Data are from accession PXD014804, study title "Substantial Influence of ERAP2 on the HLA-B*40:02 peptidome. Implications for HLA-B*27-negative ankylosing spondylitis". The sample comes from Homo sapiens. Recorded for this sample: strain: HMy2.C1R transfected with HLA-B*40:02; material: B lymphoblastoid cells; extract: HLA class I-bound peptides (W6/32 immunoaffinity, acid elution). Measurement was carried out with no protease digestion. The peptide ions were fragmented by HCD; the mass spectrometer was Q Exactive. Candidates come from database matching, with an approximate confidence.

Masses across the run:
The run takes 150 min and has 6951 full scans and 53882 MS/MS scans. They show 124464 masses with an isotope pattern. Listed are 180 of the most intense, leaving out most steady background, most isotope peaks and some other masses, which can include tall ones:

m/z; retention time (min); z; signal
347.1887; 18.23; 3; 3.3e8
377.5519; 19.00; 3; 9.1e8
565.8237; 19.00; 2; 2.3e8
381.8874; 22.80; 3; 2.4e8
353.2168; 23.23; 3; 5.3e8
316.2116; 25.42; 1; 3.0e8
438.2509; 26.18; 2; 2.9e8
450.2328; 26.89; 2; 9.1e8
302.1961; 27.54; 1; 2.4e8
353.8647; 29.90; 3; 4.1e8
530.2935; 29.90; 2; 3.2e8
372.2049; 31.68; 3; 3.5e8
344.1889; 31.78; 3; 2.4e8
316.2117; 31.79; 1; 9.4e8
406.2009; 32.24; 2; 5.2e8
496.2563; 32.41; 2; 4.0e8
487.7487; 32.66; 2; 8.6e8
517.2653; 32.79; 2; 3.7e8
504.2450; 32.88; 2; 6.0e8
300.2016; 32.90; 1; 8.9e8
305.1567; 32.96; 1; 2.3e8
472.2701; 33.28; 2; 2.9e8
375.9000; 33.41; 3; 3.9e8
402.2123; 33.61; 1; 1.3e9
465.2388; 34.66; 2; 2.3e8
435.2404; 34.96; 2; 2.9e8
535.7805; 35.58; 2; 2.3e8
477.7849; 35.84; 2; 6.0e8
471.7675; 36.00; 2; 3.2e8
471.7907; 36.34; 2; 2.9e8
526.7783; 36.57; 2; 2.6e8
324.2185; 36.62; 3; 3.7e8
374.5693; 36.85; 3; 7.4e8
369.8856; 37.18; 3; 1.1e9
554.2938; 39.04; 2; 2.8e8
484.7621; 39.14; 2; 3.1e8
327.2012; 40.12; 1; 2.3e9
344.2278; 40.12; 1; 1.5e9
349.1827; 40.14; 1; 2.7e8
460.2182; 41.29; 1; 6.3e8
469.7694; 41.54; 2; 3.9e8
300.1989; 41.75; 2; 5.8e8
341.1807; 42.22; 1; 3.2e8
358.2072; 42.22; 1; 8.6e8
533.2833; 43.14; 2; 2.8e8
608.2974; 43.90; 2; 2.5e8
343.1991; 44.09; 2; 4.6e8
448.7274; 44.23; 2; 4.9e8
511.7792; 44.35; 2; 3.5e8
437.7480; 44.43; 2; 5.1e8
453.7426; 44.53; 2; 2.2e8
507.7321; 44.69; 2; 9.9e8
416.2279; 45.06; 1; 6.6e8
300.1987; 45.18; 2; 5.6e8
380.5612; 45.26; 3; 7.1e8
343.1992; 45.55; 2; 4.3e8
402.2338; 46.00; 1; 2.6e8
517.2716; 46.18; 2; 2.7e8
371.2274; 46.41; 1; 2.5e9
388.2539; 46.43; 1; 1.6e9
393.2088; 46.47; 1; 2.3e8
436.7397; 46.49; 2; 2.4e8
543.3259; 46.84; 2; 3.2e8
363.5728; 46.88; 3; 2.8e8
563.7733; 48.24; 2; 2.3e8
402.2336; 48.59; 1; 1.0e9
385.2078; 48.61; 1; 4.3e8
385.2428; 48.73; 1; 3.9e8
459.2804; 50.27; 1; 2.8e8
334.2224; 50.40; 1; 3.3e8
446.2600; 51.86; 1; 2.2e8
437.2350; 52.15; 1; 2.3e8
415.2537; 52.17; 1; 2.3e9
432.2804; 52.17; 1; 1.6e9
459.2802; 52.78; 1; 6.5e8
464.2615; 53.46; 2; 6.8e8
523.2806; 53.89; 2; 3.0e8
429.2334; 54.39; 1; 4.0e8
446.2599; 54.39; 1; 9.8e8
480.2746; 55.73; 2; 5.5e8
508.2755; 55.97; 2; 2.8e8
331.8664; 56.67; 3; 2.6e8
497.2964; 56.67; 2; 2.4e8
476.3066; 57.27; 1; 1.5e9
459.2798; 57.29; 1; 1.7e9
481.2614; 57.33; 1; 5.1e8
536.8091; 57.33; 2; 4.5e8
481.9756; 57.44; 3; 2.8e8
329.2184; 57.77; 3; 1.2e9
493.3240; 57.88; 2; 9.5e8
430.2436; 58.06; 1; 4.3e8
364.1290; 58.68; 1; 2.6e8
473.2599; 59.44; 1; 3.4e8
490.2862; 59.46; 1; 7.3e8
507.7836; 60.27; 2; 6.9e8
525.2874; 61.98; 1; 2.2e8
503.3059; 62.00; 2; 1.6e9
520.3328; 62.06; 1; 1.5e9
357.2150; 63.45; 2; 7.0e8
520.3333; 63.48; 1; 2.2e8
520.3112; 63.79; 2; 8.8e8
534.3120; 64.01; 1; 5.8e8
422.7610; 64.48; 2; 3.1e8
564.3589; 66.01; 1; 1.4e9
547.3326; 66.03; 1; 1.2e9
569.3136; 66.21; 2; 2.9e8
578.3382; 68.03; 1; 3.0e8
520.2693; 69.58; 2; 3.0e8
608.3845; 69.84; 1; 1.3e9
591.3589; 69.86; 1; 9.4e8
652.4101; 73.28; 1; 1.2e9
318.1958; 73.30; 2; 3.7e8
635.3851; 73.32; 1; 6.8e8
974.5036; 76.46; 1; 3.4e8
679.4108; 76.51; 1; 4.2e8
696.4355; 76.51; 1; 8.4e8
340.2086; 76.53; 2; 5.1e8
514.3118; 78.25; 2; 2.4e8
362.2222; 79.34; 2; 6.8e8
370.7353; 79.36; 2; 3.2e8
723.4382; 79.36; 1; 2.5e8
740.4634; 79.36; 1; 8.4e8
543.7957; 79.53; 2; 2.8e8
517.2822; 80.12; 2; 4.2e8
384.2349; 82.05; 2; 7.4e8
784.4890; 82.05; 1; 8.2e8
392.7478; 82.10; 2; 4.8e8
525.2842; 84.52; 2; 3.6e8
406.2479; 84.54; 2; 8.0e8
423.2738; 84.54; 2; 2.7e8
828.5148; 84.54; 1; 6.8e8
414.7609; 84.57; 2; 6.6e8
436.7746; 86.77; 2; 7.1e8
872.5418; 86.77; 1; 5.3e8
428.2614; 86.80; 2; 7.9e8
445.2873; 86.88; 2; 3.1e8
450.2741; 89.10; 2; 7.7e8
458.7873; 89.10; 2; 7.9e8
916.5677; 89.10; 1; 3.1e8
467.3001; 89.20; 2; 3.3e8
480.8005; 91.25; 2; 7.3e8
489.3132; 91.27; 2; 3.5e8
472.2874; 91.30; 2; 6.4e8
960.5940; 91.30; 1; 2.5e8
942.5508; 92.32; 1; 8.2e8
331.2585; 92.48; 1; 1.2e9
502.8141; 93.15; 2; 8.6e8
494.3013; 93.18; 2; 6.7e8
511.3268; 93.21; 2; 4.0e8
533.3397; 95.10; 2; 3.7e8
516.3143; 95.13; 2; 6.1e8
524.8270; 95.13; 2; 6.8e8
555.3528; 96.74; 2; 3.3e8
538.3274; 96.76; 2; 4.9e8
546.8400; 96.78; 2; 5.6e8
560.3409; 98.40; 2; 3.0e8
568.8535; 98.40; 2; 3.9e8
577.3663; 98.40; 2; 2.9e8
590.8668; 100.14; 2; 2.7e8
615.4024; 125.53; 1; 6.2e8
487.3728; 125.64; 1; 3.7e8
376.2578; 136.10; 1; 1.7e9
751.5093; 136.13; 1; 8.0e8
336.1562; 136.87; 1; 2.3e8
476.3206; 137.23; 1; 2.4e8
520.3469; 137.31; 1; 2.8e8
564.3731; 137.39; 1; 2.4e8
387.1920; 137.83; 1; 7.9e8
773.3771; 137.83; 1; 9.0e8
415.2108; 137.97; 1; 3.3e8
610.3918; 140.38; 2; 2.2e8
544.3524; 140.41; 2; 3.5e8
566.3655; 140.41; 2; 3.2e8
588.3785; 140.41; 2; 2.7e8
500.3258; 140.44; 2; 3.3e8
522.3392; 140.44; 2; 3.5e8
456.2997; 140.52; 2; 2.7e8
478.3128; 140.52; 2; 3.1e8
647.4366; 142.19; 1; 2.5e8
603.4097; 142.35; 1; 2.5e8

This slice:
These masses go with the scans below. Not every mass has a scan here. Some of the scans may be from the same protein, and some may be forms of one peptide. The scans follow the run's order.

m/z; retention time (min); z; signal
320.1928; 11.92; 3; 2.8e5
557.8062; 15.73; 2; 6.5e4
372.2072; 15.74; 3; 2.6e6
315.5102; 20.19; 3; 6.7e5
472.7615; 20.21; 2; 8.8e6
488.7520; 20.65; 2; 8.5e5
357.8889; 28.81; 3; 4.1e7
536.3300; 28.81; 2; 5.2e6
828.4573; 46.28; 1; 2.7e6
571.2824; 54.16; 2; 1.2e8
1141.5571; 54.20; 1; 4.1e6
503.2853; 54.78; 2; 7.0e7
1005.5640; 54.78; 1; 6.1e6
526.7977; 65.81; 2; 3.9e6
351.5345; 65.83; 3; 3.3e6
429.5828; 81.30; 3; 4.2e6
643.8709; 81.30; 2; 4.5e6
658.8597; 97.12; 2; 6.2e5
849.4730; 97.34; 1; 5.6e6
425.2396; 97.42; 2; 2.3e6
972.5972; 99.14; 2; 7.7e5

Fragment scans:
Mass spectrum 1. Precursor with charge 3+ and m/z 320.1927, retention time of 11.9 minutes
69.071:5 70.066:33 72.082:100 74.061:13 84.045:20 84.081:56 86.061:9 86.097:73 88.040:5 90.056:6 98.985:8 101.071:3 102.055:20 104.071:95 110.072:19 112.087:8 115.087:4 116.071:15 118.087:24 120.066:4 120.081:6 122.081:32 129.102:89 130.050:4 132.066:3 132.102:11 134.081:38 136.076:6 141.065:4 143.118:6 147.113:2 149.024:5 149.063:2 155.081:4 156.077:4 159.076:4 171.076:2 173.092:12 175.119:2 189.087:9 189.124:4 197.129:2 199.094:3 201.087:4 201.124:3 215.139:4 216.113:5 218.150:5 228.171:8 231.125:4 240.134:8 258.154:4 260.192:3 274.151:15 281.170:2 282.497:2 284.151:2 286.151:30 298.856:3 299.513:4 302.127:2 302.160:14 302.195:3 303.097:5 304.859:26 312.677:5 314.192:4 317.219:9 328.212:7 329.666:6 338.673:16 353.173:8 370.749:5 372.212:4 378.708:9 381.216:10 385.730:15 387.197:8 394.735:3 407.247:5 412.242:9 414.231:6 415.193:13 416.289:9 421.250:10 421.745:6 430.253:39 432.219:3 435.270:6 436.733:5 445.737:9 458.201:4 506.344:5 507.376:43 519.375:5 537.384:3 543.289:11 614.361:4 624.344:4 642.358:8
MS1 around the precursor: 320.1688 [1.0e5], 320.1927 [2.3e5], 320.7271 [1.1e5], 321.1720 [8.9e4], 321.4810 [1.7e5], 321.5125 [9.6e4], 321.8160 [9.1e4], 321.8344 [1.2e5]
Peak assignments: 118.09 = y1, 189.12 = y2, 317.22 = y3, 416.29 = y4, 286.15 = b2, 415.19 = b3, 543.29 = b4, 642.36 = b5, 385.73 = b6++, 421.25 = b7++, 328.21 = y6-H2O++, 199.09 = b3-H2O++, 624.34 = b5-H2O, 312.68 = b5-H2O++, 412.24 = b7-H2O++, 258.15 = a2, 387.20 = a3, 614.36 = a5, 314.19 = p-H2O+++, 72.08 = immonium V, 84.05 = immonium E-H2O, 84.08 = immonium K-NH3, 102.06 = immonium E, 112.09 = immonium R-NH3
Peptide call: REEKVKAV (very likely, 90%)
From: Dynein axonemal heavy chain 17 (DNAH17, Q9UFH2)

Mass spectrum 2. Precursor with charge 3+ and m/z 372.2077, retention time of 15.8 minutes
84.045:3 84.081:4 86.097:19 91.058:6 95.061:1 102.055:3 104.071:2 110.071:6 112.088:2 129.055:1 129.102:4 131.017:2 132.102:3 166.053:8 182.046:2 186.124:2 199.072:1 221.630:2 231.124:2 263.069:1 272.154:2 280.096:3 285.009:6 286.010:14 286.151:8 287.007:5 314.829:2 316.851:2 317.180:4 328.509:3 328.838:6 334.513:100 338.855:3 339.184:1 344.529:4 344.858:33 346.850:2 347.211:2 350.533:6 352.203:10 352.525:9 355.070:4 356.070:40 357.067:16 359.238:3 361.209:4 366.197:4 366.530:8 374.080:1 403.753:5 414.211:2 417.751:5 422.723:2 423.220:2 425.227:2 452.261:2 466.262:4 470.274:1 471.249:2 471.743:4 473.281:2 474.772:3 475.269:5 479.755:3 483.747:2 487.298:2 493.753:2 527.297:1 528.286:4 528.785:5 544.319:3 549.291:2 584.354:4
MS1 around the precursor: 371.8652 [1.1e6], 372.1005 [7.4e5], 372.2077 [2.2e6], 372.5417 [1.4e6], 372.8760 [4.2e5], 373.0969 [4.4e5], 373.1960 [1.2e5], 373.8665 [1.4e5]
Peak assignments: 132.10 = y1, 359.24 = y3, 487.30 = y4, 544.32 = y5, 479.76 = y8++, 286.15 = b2, 221.63 = b3++, 414.21 = b7++, 470.27 = y4-NH3, 527.30 = y5-NH3, 471.25 = y8-NH3++, 425.23 = b3-NH3, 483.75 = b8-NH3++, 366.20 = p-H2O+++, 366.53 = p-NH3+++, 84.05 = immonium E-H2O, 86.10 = immonium L/I, 102.06 = immonium E, 112.09 = immonium R-NH3
Peptide call: REREGQARL (very likely, 90%)
From: Ras association domain-containing protein 7 (RASSF7, Q02833)

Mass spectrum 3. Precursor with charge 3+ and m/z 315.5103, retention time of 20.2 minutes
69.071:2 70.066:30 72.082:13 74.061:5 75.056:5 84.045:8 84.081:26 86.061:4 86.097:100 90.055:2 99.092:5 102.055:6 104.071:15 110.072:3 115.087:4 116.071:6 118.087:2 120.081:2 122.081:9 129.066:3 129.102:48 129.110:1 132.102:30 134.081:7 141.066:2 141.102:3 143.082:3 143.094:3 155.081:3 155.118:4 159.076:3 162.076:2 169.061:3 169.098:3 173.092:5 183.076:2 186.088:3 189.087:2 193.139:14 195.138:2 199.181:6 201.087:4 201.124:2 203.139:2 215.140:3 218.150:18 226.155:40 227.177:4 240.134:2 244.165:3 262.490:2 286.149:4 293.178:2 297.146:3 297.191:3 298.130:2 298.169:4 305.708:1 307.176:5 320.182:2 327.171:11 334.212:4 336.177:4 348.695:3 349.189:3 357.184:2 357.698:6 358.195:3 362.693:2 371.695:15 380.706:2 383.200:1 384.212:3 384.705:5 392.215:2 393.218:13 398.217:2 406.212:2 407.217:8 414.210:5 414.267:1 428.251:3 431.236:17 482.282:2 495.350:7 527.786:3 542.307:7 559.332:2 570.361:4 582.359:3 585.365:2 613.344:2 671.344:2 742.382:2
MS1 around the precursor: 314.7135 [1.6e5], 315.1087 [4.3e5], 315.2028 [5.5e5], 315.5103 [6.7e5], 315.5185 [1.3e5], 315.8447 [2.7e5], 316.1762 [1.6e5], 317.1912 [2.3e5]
Peak assignments: 132.10 = y1, 203.14 = y2, 286.15 = b2, 357.18 = b3, 414.21 = b4, 542.31 = b5, 671.34 = b6, 336.18 = b6++, 742.38 = b7, 371.70 = b7++, 407.22 = b8++, 327.17 = b6-H2O++, 362.69 = b7-H2O++, 84.05 = immonium E-H2O, 84.08 = immonium K-NH3, 86.10 = immonium L/I, 102.06 = immonium E
Peptide call: REAGKEAAL (near certain, 99%)
From: Condensin complex subunit 2 (NCAPH, Q15003)

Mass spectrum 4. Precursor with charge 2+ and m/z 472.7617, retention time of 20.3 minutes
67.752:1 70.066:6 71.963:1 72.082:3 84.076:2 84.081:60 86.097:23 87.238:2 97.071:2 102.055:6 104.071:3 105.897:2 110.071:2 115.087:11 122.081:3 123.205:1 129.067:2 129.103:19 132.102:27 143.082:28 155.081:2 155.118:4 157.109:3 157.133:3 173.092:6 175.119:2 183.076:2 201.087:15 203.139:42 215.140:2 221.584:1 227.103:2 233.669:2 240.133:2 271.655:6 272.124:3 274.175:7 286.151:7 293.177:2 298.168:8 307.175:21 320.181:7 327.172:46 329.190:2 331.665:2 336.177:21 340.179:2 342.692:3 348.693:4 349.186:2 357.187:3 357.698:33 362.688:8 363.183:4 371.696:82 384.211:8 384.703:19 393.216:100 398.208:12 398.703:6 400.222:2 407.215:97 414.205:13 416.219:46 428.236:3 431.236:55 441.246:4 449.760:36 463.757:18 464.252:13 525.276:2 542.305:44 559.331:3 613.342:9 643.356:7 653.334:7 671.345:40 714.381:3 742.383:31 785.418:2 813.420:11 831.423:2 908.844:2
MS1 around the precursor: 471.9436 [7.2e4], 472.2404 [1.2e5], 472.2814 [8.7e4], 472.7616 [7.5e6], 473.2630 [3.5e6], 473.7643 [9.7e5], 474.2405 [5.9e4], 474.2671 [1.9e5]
The same neutral mass as scan 3, at another charge and at about the same time. Recurring here: that scan's b5, b6, b6++, b7, b7++, b8++, y1 and y2.
Peak assignments: 132.10 = y1, 203.14 = y2, 274.18 = y3, 286.15 = b2, 357.19 = b3, 414.21 = b4, 542.31 = b5, 271.66 = b5++, 671.35 = b6, 336.18 = b6++, 742.38 = b7, 371.70 = b7++, 813.42 = b8, 407.22 = b8++, 525.28 = b5-NH3, 653.33 = b6-H2O, 327.17 = b6-H2O++, 362.69 = b7-H2O++, 363.18 = b7-NH3++, 398.21 = b8-H2O++, 398.70 = b8-NH3++, 329.19 = a3, 643.36 = a6, 463.76 = p-H2O++, 464.25 = p-NH3++, 115.09 = int(AA-CO), 129.07 = int(AG), 143.08 = int(AA), 173.09 = int(EA-CO), 183.08 = int(EA-H2O), 201.09 = int(EA), 272.12 = int(EAA), 400.22 = int(KEAA), 84.08 = immonium K-NH3, 86.10 = immonium L/I, 102.06 = immonium E
Peptide call: REAGKEAAL (near certain, 99%)
From: Condensin complex subunit 2 (NCAPH, Q15003)

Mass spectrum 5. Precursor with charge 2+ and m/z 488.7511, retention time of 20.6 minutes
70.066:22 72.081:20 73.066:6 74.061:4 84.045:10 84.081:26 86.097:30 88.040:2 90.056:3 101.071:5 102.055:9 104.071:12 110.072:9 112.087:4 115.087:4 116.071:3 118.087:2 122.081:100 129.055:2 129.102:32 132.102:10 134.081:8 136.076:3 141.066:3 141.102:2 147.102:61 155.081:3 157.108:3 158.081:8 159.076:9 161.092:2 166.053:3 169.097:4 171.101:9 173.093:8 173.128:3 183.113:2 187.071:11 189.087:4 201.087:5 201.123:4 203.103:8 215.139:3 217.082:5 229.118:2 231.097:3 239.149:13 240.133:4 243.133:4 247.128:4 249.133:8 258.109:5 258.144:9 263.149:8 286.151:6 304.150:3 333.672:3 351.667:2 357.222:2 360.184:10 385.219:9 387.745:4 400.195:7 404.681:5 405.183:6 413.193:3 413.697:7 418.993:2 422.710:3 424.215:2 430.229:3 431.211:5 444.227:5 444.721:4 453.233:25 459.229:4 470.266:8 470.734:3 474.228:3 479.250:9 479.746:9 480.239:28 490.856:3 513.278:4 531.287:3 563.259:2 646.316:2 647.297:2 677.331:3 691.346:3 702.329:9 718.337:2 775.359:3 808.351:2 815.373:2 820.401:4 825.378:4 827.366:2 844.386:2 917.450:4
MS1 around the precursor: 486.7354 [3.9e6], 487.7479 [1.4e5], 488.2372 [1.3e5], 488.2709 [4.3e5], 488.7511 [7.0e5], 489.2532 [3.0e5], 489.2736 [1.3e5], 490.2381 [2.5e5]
Peak assignments: 90.06 = y1, 161.09 = y2, 258.14 = y3, 691.35 = y6, 820.40 = y7, 286.15 = b2, 400.20 = b3, 563.26 = b4, 360.18 = b5++, 444.23 = b7++, 240.13 = y3-H2O, 702.33 = b5-NH3, 351.67 = b5-NH3++, 479.75 = p-H2O++, 480.24 = p-NH3++, 70.07 = immonium P, 84.05 = immonium E-H2O, 102.06 = immonium E, 112.09 = immonium R-NH3, 136.08 = immonium Y
Peptide call: RENYRPAA (near certain, 99%)
From: Dynein axonemal heavy chain 17 (DNAH17, Q9UFH2)

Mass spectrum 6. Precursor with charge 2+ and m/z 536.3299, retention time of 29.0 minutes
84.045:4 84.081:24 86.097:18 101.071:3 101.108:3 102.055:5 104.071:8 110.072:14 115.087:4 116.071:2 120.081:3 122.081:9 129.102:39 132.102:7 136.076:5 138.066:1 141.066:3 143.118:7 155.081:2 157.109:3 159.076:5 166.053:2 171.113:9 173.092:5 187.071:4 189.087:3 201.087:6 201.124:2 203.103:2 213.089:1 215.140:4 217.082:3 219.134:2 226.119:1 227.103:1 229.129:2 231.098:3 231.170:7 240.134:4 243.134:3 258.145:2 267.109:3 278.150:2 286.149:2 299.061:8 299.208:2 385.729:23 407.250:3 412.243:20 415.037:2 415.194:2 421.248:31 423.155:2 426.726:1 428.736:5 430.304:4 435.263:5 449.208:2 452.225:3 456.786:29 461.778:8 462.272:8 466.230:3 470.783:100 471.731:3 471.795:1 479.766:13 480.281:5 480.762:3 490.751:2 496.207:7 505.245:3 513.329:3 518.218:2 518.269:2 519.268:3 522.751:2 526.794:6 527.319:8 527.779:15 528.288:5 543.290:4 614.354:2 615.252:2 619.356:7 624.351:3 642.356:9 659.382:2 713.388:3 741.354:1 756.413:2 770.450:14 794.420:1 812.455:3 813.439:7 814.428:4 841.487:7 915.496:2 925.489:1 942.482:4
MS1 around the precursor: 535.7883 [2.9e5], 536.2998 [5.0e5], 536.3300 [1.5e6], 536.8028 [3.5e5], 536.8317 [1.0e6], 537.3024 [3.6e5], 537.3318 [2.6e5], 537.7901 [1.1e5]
Compared with scan 1, this peptide measures about 113.09 Da heavier. Shared peaks include scan 1's b2, b3, b4, b5, b6++ and b7++. Moved by the same mass: that scan's y1 to 231.17 (y2 here), y3 to 430.30 (y4 here).
Peak assignments: 132.10 = y1, 231.17 = y2, 430.30 = y4, 286.15 = b2, 415.19 = b3, 543.29 = b4, 642.36 = b5, 770.45 = b6, 385.73 = b6++, 841.49 = b7, 421.25 = b7++, 470.78 = b8++, 624.35 = b5-H2O, 412.24 = b7-H2O++, 461.78 = b8-H2O++, 462.27 = b8-NH3++, 527.32 = p-H2O++, 143.12 = int(AV-CO), 171.11 = int(AV), 240.13 = int(EK-H2O), 258.15 = int(EK), 299.21 = int(VKA), 84.05 = immonium E-H2O, 84.08 = immonium K-NH3, 86.10 = immonium L/I, 101.11 = immonium K, 102.06 = immonium E
Peptide call: REEKVKAVL (near certain, 99%)
From: Dynein axonemal heavy chain 17 (DNAH17, Q9UFH2)

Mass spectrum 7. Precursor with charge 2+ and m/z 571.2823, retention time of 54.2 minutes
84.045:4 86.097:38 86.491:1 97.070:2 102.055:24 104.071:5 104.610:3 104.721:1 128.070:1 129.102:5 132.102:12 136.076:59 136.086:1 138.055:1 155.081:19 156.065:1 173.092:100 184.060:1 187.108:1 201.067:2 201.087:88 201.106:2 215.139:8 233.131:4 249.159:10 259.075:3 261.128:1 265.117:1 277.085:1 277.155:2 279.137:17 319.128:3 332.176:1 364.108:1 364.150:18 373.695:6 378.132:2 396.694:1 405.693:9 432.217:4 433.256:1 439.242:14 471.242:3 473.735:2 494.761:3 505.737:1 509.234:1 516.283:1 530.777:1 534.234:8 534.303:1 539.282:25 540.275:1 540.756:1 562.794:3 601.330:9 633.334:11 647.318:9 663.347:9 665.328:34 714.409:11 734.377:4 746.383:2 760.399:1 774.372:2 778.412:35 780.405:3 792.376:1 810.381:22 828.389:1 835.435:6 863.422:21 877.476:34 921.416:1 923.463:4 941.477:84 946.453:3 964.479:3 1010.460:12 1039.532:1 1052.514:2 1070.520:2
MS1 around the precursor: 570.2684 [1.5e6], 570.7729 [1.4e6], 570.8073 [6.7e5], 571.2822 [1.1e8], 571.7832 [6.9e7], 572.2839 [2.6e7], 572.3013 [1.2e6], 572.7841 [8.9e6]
Peak assignments: 132.10 = y1, 279.14 = y2, 665.33 = y5, 778.41 = y6, 941.48 = y7, 471.24 = y7++, 1070.52 = y8, 201.09 = b2, 364.15 = b3, 633.33 = b5, 734.38 = b6, 863.42 = b7, 432.22 = b7++, 1010.46 = b8, 505.74 = b8++, 215.14 = y2-CH4SO, 261.13 = y2-H2O, 601.33 = y5-CH4SO, 647.32 = y5-H2O, 760.40 = y6-H2O, 877.48 = y7-CH4SO, 923.46 = y7-H2O, 439.24 = y7-CH4SO++, 1052.51 = y8-H2O, 173.09 = a2, 835.44 = a7, 539.28 = p-CH4SO++, 249.16 = int(YI-CO), 259.08 = int(EM(ox)-H2O), 277.09 = int(EM(ox)), 277.16 = int(YI), 378.13 = int(TEM(ox)), 433.26 = int(YIR), 534.23 = int(RTEM(ox)), 534.30 = int(YIRT), 84.05 = immonium E-H2O, 86.10 = immonium L/I, 102.06 = immonium E, 136.08 = immonium Y
Peptide call: AEYIRTEM(ox)L (near certain, 99%)
From: Dynein axonemal heavy chain 17 (DNAH17, Q9UFH2)

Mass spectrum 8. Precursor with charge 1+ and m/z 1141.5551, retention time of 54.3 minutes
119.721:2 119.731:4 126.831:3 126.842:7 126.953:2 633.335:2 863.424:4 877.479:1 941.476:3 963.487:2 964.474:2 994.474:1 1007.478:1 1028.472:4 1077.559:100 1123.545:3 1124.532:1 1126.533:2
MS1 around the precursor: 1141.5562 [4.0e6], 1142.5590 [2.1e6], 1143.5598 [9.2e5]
The same neutral mass as scan 7, in a different charge state and at about the same time. The peaks in common include scan 7's b5, b7 and y7.
Peak assignments: 941.48 = y7, 633.34 = b5, 863.42 = b7, 877.48 = y7-CH4SO, 1077.56 = p-CH4SO, 1123.55 = p-H2O, 1124.53 = p-NH3
Peptide call: AEYIRTEM(ox)L (very likely, 90%)
From: Dynein axonemal heavy chain 17 (DNAH17, Q9UFH2)

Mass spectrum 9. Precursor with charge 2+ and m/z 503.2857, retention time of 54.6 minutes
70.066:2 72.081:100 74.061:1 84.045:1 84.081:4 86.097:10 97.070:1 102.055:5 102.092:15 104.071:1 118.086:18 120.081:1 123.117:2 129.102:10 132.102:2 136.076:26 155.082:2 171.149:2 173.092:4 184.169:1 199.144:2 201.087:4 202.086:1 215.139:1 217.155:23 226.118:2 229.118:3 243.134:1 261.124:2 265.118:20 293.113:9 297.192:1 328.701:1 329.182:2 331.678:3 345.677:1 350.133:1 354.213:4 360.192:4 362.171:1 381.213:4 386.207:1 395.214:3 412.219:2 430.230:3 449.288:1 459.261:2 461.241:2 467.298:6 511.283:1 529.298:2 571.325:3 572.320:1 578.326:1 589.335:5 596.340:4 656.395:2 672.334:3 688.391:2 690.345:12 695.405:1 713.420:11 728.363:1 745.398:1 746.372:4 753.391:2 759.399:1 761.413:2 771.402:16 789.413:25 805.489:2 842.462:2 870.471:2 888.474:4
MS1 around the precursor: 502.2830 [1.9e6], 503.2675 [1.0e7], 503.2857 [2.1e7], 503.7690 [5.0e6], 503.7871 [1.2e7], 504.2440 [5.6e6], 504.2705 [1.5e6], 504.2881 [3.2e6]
Peak assignments: 118.09 = y1, 217.16 = y2, 805.49 = y7, 201.09 = b2, 329.18 = b3, 430.23 = b4, 690.35 = b6, 345.68 = b6++, 789.41 = b7, 395.21 = b7++, 888.47 = b8, 199.14 = y2-H2O, 412.22 = b4-H2O, 672.33 = b6-H2O, 771.40 = b7-H2O, 386.21 = b7-H2O++, 870.47 = b8-H2O, 173.09 = a2, 261.12 = int(PY), 360.19 = int(PYV), 362.17 = int(TPY), 459.26 = int(PYVV), 461.24 = int(TPYV), 70.07 = immonium P, 72.08 = immonium V, 74.06 = immonium T, 84.05 = immonium E-H2O, 84.08 = immonium K-NH3, 102.06 = immonium E, 136.08 = immonium Y
Peptide call: AEKTPYVVV (near certain, 99%)
From: Dynein axonemal heavy chain 17 (DNAH17, Q9UFH2)
Likely co-fragmented peptide: YEGPAKIEV [z=2] - 293.11 = b2, 350.13 = b3, 656.40 = y6, 713.42 = y7, 759.40 = b7, 842.46 = y8

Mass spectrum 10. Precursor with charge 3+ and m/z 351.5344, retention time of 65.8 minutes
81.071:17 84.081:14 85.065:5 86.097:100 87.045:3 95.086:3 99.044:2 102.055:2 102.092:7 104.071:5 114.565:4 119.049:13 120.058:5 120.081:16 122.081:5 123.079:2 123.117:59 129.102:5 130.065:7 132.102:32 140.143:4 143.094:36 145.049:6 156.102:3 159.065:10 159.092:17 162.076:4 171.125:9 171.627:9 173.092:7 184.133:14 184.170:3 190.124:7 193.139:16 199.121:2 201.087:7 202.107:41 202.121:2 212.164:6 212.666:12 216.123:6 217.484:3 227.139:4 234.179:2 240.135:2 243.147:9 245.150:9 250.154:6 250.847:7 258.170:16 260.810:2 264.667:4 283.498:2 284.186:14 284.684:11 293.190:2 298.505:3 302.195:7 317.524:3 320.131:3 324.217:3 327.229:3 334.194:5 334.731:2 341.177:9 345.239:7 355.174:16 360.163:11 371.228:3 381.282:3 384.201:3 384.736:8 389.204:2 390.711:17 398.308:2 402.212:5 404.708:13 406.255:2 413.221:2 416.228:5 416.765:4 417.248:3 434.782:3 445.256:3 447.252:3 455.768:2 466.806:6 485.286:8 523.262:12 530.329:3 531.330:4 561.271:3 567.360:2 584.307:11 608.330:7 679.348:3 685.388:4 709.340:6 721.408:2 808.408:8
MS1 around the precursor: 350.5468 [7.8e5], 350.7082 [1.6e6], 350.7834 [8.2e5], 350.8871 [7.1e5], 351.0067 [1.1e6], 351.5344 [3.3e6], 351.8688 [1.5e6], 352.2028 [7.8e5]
Peak assignments: 132.10 = y1, 530.33 = y4, 334.19 = y5++, 201.09 = b2, 523.26 = b5, 709.34 = b6, 355.17 = b6++, 808.41 = b7, 404.71 = b7++, 173.09 = a2, 84.08 = immonium K-NH3, 86.10 = immonium L/I, 102.06 = immonium E, 159.09 = immonium W
Peptide call: AEKGHWVIL (near certain, 99%)
From: Dynein axonemal heavy chain 17 (DNAH17, Q9UFH2)

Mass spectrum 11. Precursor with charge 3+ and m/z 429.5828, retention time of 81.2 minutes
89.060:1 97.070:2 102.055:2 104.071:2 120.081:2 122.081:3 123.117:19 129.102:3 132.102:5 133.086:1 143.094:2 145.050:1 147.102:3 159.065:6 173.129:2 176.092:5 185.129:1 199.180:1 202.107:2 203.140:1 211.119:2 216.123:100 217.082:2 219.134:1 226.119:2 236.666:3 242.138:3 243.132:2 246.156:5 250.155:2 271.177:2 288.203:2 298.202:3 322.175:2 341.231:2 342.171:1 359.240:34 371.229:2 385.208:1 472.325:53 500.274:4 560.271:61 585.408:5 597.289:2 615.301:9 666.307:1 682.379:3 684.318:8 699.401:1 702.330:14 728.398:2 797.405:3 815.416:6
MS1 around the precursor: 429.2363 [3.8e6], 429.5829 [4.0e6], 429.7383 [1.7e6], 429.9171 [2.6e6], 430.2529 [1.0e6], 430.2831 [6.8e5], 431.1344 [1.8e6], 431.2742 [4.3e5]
Peak assignments: 132.10 = y1, 288.20 = y2, 359.24 = y3, 472.33 = y4, 236.67 = y4++, 585.41 = y5, 371.23 = b3, 500.27 = b4, 615.30 = b5, 702.33 = b6, 815.42 = b7, 271.18 = y2-NH3, 341.23 = y3-H2O, 597.29 = b5-H2O, 684.32 = b6-H2O, 797.41 = b7-H2O, 102.06 = immonium E
Peptide call: KELEDSLLARL (near certain, 99%)
From: Dynein axonemal heavy chain 17 (DNAH17, Q9UFH2)

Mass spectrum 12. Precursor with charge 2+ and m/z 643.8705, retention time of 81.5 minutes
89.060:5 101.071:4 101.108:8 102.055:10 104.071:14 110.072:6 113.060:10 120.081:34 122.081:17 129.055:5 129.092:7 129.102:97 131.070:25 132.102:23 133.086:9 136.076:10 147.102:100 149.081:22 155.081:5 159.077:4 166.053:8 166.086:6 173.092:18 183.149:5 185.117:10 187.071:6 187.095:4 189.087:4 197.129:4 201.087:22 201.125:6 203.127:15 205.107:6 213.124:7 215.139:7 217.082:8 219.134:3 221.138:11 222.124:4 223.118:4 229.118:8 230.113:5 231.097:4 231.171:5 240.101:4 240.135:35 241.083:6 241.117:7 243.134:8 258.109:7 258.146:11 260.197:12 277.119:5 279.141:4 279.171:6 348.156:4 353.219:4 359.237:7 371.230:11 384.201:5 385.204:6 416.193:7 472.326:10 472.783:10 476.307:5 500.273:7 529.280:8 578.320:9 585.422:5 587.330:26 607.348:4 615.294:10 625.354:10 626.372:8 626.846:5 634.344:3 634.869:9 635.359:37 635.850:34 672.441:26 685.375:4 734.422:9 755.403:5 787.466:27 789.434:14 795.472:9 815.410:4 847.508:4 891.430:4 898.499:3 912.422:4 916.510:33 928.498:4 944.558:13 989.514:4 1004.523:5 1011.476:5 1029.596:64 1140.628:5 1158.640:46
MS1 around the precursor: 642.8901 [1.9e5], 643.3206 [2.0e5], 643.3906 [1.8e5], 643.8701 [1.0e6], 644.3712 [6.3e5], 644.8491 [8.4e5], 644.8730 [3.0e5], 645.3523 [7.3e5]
The same neutral mass as scan 11, in a different charge state and at about the same time. Recurring here: that scan's b3, b4, b5, b7, y1, y3 and y4.
Peak assignments: 132.10 = y1, 359.24 = y3, 472.33 = y4, 672.44 = y6, 787.47 = y7, 916.51 = y8, 1029.60 = y9, 1158.64 = y10, 258.15 = b2, 371.23 = b3, 500.27 = b4, 615.29 = b5, 815.41 = b7, 928.50 = b8, 578.32 = b10++, 898.50 = y8-H2O, 1140.63 = y10-H2O, 240.14 = b2-H2O, 241.12 = b2-NH3, 353.22 = b3-H2O, 101.11 = a1, 634.87 = p-H2O++, 635.36 = p-NH3++, 102.06 = immonium E
Peptide call: KELEDSLLARL (near certain, 99%)
From: Dynein axonemal heavy chain 17 (DNAH17, Q9UFH2)

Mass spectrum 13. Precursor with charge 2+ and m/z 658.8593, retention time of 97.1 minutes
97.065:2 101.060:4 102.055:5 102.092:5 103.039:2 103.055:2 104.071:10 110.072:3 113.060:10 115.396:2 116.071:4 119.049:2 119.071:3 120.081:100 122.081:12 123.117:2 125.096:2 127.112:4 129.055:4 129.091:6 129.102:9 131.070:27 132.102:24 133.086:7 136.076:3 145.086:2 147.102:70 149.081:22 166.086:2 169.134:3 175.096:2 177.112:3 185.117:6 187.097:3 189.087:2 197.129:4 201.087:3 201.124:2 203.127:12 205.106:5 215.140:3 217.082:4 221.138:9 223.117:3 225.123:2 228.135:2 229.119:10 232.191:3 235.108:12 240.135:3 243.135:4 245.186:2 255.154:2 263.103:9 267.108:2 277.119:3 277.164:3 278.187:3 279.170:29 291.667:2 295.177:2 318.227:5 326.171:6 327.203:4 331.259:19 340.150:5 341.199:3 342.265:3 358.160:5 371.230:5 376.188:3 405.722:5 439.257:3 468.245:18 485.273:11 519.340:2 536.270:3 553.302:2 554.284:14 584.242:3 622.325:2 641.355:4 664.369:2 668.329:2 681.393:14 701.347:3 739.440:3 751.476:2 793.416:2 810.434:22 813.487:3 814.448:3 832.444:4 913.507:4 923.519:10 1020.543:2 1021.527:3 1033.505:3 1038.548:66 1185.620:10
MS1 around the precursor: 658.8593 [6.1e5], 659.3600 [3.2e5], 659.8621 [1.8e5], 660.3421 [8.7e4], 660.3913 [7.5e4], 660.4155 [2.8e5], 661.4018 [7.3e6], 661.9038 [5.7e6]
Peak assignments: 132.10 = y1, 279.17 = y2, 832.44 = y7, 371.23 = b3, 485.27 = b4, 291.67 = b5++, 681.39 = b6, 341.20 = b6++, 810.43 = b7, 405.72 = b7++, 923.52 = b8, 1038.55 = b9, 1185.62 = b10, 376.19 = y3-H2O, 240.14 = b2-H2O, 468.25 = b4-NH3, 664.37 = b6-NH3, 793.42 = b7-NH3, 1020.54 = b9-H2O, 1021.53 = b9-NH3, 169.13 = int(PV-CO), 197.13 = int(PV), 201.12 = int(VE-CO), 215.14 = int(EL-CO), 225.12 = int(EL-H2O), 228.14 = int(LN), 229.12 = int(VE), 235.11 = int(DF-CO), 243.14 = int(EL), 263.10 = int(DF), 326.17 = int(PVE), 340.15 = int(ELD-H2O), 358.16 = int(ELD), 439.26 = int(PVEL), 554.28 = int(PVELD), 701.35 = int(PVELDF), 102.06 = immonium E, 120.08 = immonium F
Peptide call: KELNPVELDFL (near certain, 99%)
From: Dynein axonemal heavy chain 17 (DNAH17, Q9UFH2)

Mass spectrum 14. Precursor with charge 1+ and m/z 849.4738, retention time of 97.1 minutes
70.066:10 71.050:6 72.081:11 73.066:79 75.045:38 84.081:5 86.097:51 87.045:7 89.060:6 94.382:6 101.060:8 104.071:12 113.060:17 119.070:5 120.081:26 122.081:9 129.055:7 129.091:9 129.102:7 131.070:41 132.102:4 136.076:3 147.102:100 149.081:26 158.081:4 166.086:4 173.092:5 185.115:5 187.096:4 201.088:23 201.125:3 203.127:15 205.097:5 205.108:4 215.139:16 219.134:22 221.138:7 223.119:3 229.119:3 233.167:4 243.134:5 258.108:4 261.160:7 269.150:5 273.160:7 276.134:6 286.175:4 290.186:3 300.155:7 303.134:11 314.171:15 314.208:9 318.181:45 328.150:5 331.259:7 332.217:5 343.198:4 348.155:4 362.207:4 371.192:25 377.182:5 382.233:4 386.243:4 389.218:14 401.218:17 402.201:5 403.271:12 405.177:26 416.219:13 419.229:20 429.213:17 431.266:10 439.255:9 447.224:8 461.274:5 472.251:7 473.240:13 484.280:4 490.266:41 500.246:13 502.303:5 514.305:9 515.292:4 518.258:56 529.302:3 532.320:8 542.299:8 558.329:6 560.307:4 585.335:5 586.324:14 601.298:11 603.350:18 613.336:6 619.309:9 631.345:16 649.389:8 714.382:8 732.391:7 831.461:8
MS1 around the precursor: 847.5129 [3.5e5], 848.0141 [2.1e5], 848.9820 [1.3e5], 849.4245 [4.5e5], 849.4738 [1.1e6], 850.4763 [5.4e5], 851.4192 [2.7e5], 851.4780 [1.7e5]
Peak assignments: 219.13 = y2, 332.22 = y3, 649.39 = y6, 201.09 = b2, 314.17 = b3, 371.19 = b4, 518.26 = b5, 631.35 = b6, 732.39 = b7, 201.13 = y2-H2O, 314.21 = y3-H2O, 461.27 = y4-H2O, 500.25 = b5-H2O, 613.34 = b6-H2O, 714.38 = b7-H2O, 173.09 = a2, 286.18 = a3, 343.20 = a4, 490.27 = a5, 603.35 = a6, 831.46 = p-H2O, 300.16 = int(EIG), 318.18 = int(IGF), 362.21 = int(FLT), 419.23 = int(GFLT), 431.27 = int(IGFL), 447.22 = int(EIGF), 72.08 = immonium V, 86.10 = immonium L/I, 120.08 = immonium F
Peptide call: AEIGFLTV (near certain, 99%)
From: Dynein axonemal heavy chain 17 (DNAH17, Q9UFH2)

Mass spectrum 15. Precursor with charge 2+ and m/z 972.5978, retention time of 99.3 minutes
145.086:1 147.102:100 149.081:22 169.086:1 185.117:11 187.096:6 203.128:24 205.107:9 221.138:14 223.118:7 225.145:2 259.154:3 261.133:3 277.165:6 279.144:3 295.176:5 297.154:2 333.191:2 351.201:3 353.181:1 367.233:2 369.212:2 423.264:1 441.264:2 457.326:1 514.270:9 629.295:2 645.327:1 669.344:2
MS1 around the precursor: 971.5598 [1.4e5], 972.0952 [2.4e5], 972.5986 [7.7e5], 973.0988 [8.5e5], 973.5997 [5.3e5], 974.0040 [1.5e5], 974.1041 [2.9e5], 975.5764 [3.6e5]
Peak assignments: no assignments
Peptide call: none found

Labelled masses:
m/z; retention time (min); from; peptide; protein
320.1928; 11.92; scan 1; REEKVKAV; DNAH17
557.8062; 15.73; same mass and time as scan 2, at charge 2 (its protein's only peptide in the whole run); REREGQARL; RASSF7 (rests on one peptide)
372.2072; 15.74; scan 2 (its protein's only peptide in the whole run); REREGQARL; RASSF7 (rests on one peptide)
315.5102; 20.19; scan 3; REAGKEAAL; NCAPH
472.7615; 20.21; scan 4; REAGKEAAL; NCAPH
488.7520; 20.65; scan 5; RENYRPAA; DNAH17
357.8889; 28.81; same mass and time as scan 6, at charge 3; REEKVKAVL; DNAH17
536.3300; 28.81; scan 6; REEKVKAVL; DNAH17
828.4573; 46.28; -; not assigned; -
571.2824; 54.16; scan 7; AEYIRTEM(ox)L; DNAH17
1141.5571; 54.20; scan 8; AEYIRTEM(ox)L; DNAH17
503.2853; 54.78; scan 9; AEKTPYVVV; DNAH17
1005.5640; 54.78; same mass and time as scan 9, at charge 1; AEKTPYVVV; DNAH17
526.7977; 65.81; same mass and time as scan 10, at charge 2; AEKGHWVIL; DNAH17
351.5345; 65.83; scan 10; AEKGHWVIL; DNAH17
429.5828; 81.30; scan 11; KELEDSLLARL; DNAH17
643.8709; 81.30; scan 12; KELEDSLLARL; DNAH17
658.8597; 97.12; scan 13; KELNPVELDFL; DNAH17
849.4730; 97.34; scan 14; AEIGFLTV; DNAH17
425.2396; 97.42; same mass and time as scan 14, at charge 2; AEIGFLTV; DNAH17
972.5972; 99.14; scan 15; not assigned; -

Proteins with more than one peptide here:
- Scans 1, 5, 6, 7, 8, 9, 10, 11, 12, 13 and 14: 9 peptides of Dynein axonemal heavy chain 17 (DNAH17, Q9UFH2). These scans cover residues 3593-3603, 3648-3655, 3743-3753, 3926-3934, 4108-4116, 4159-4166, 4193-4201 and 4222-4230 of its 4462 residues.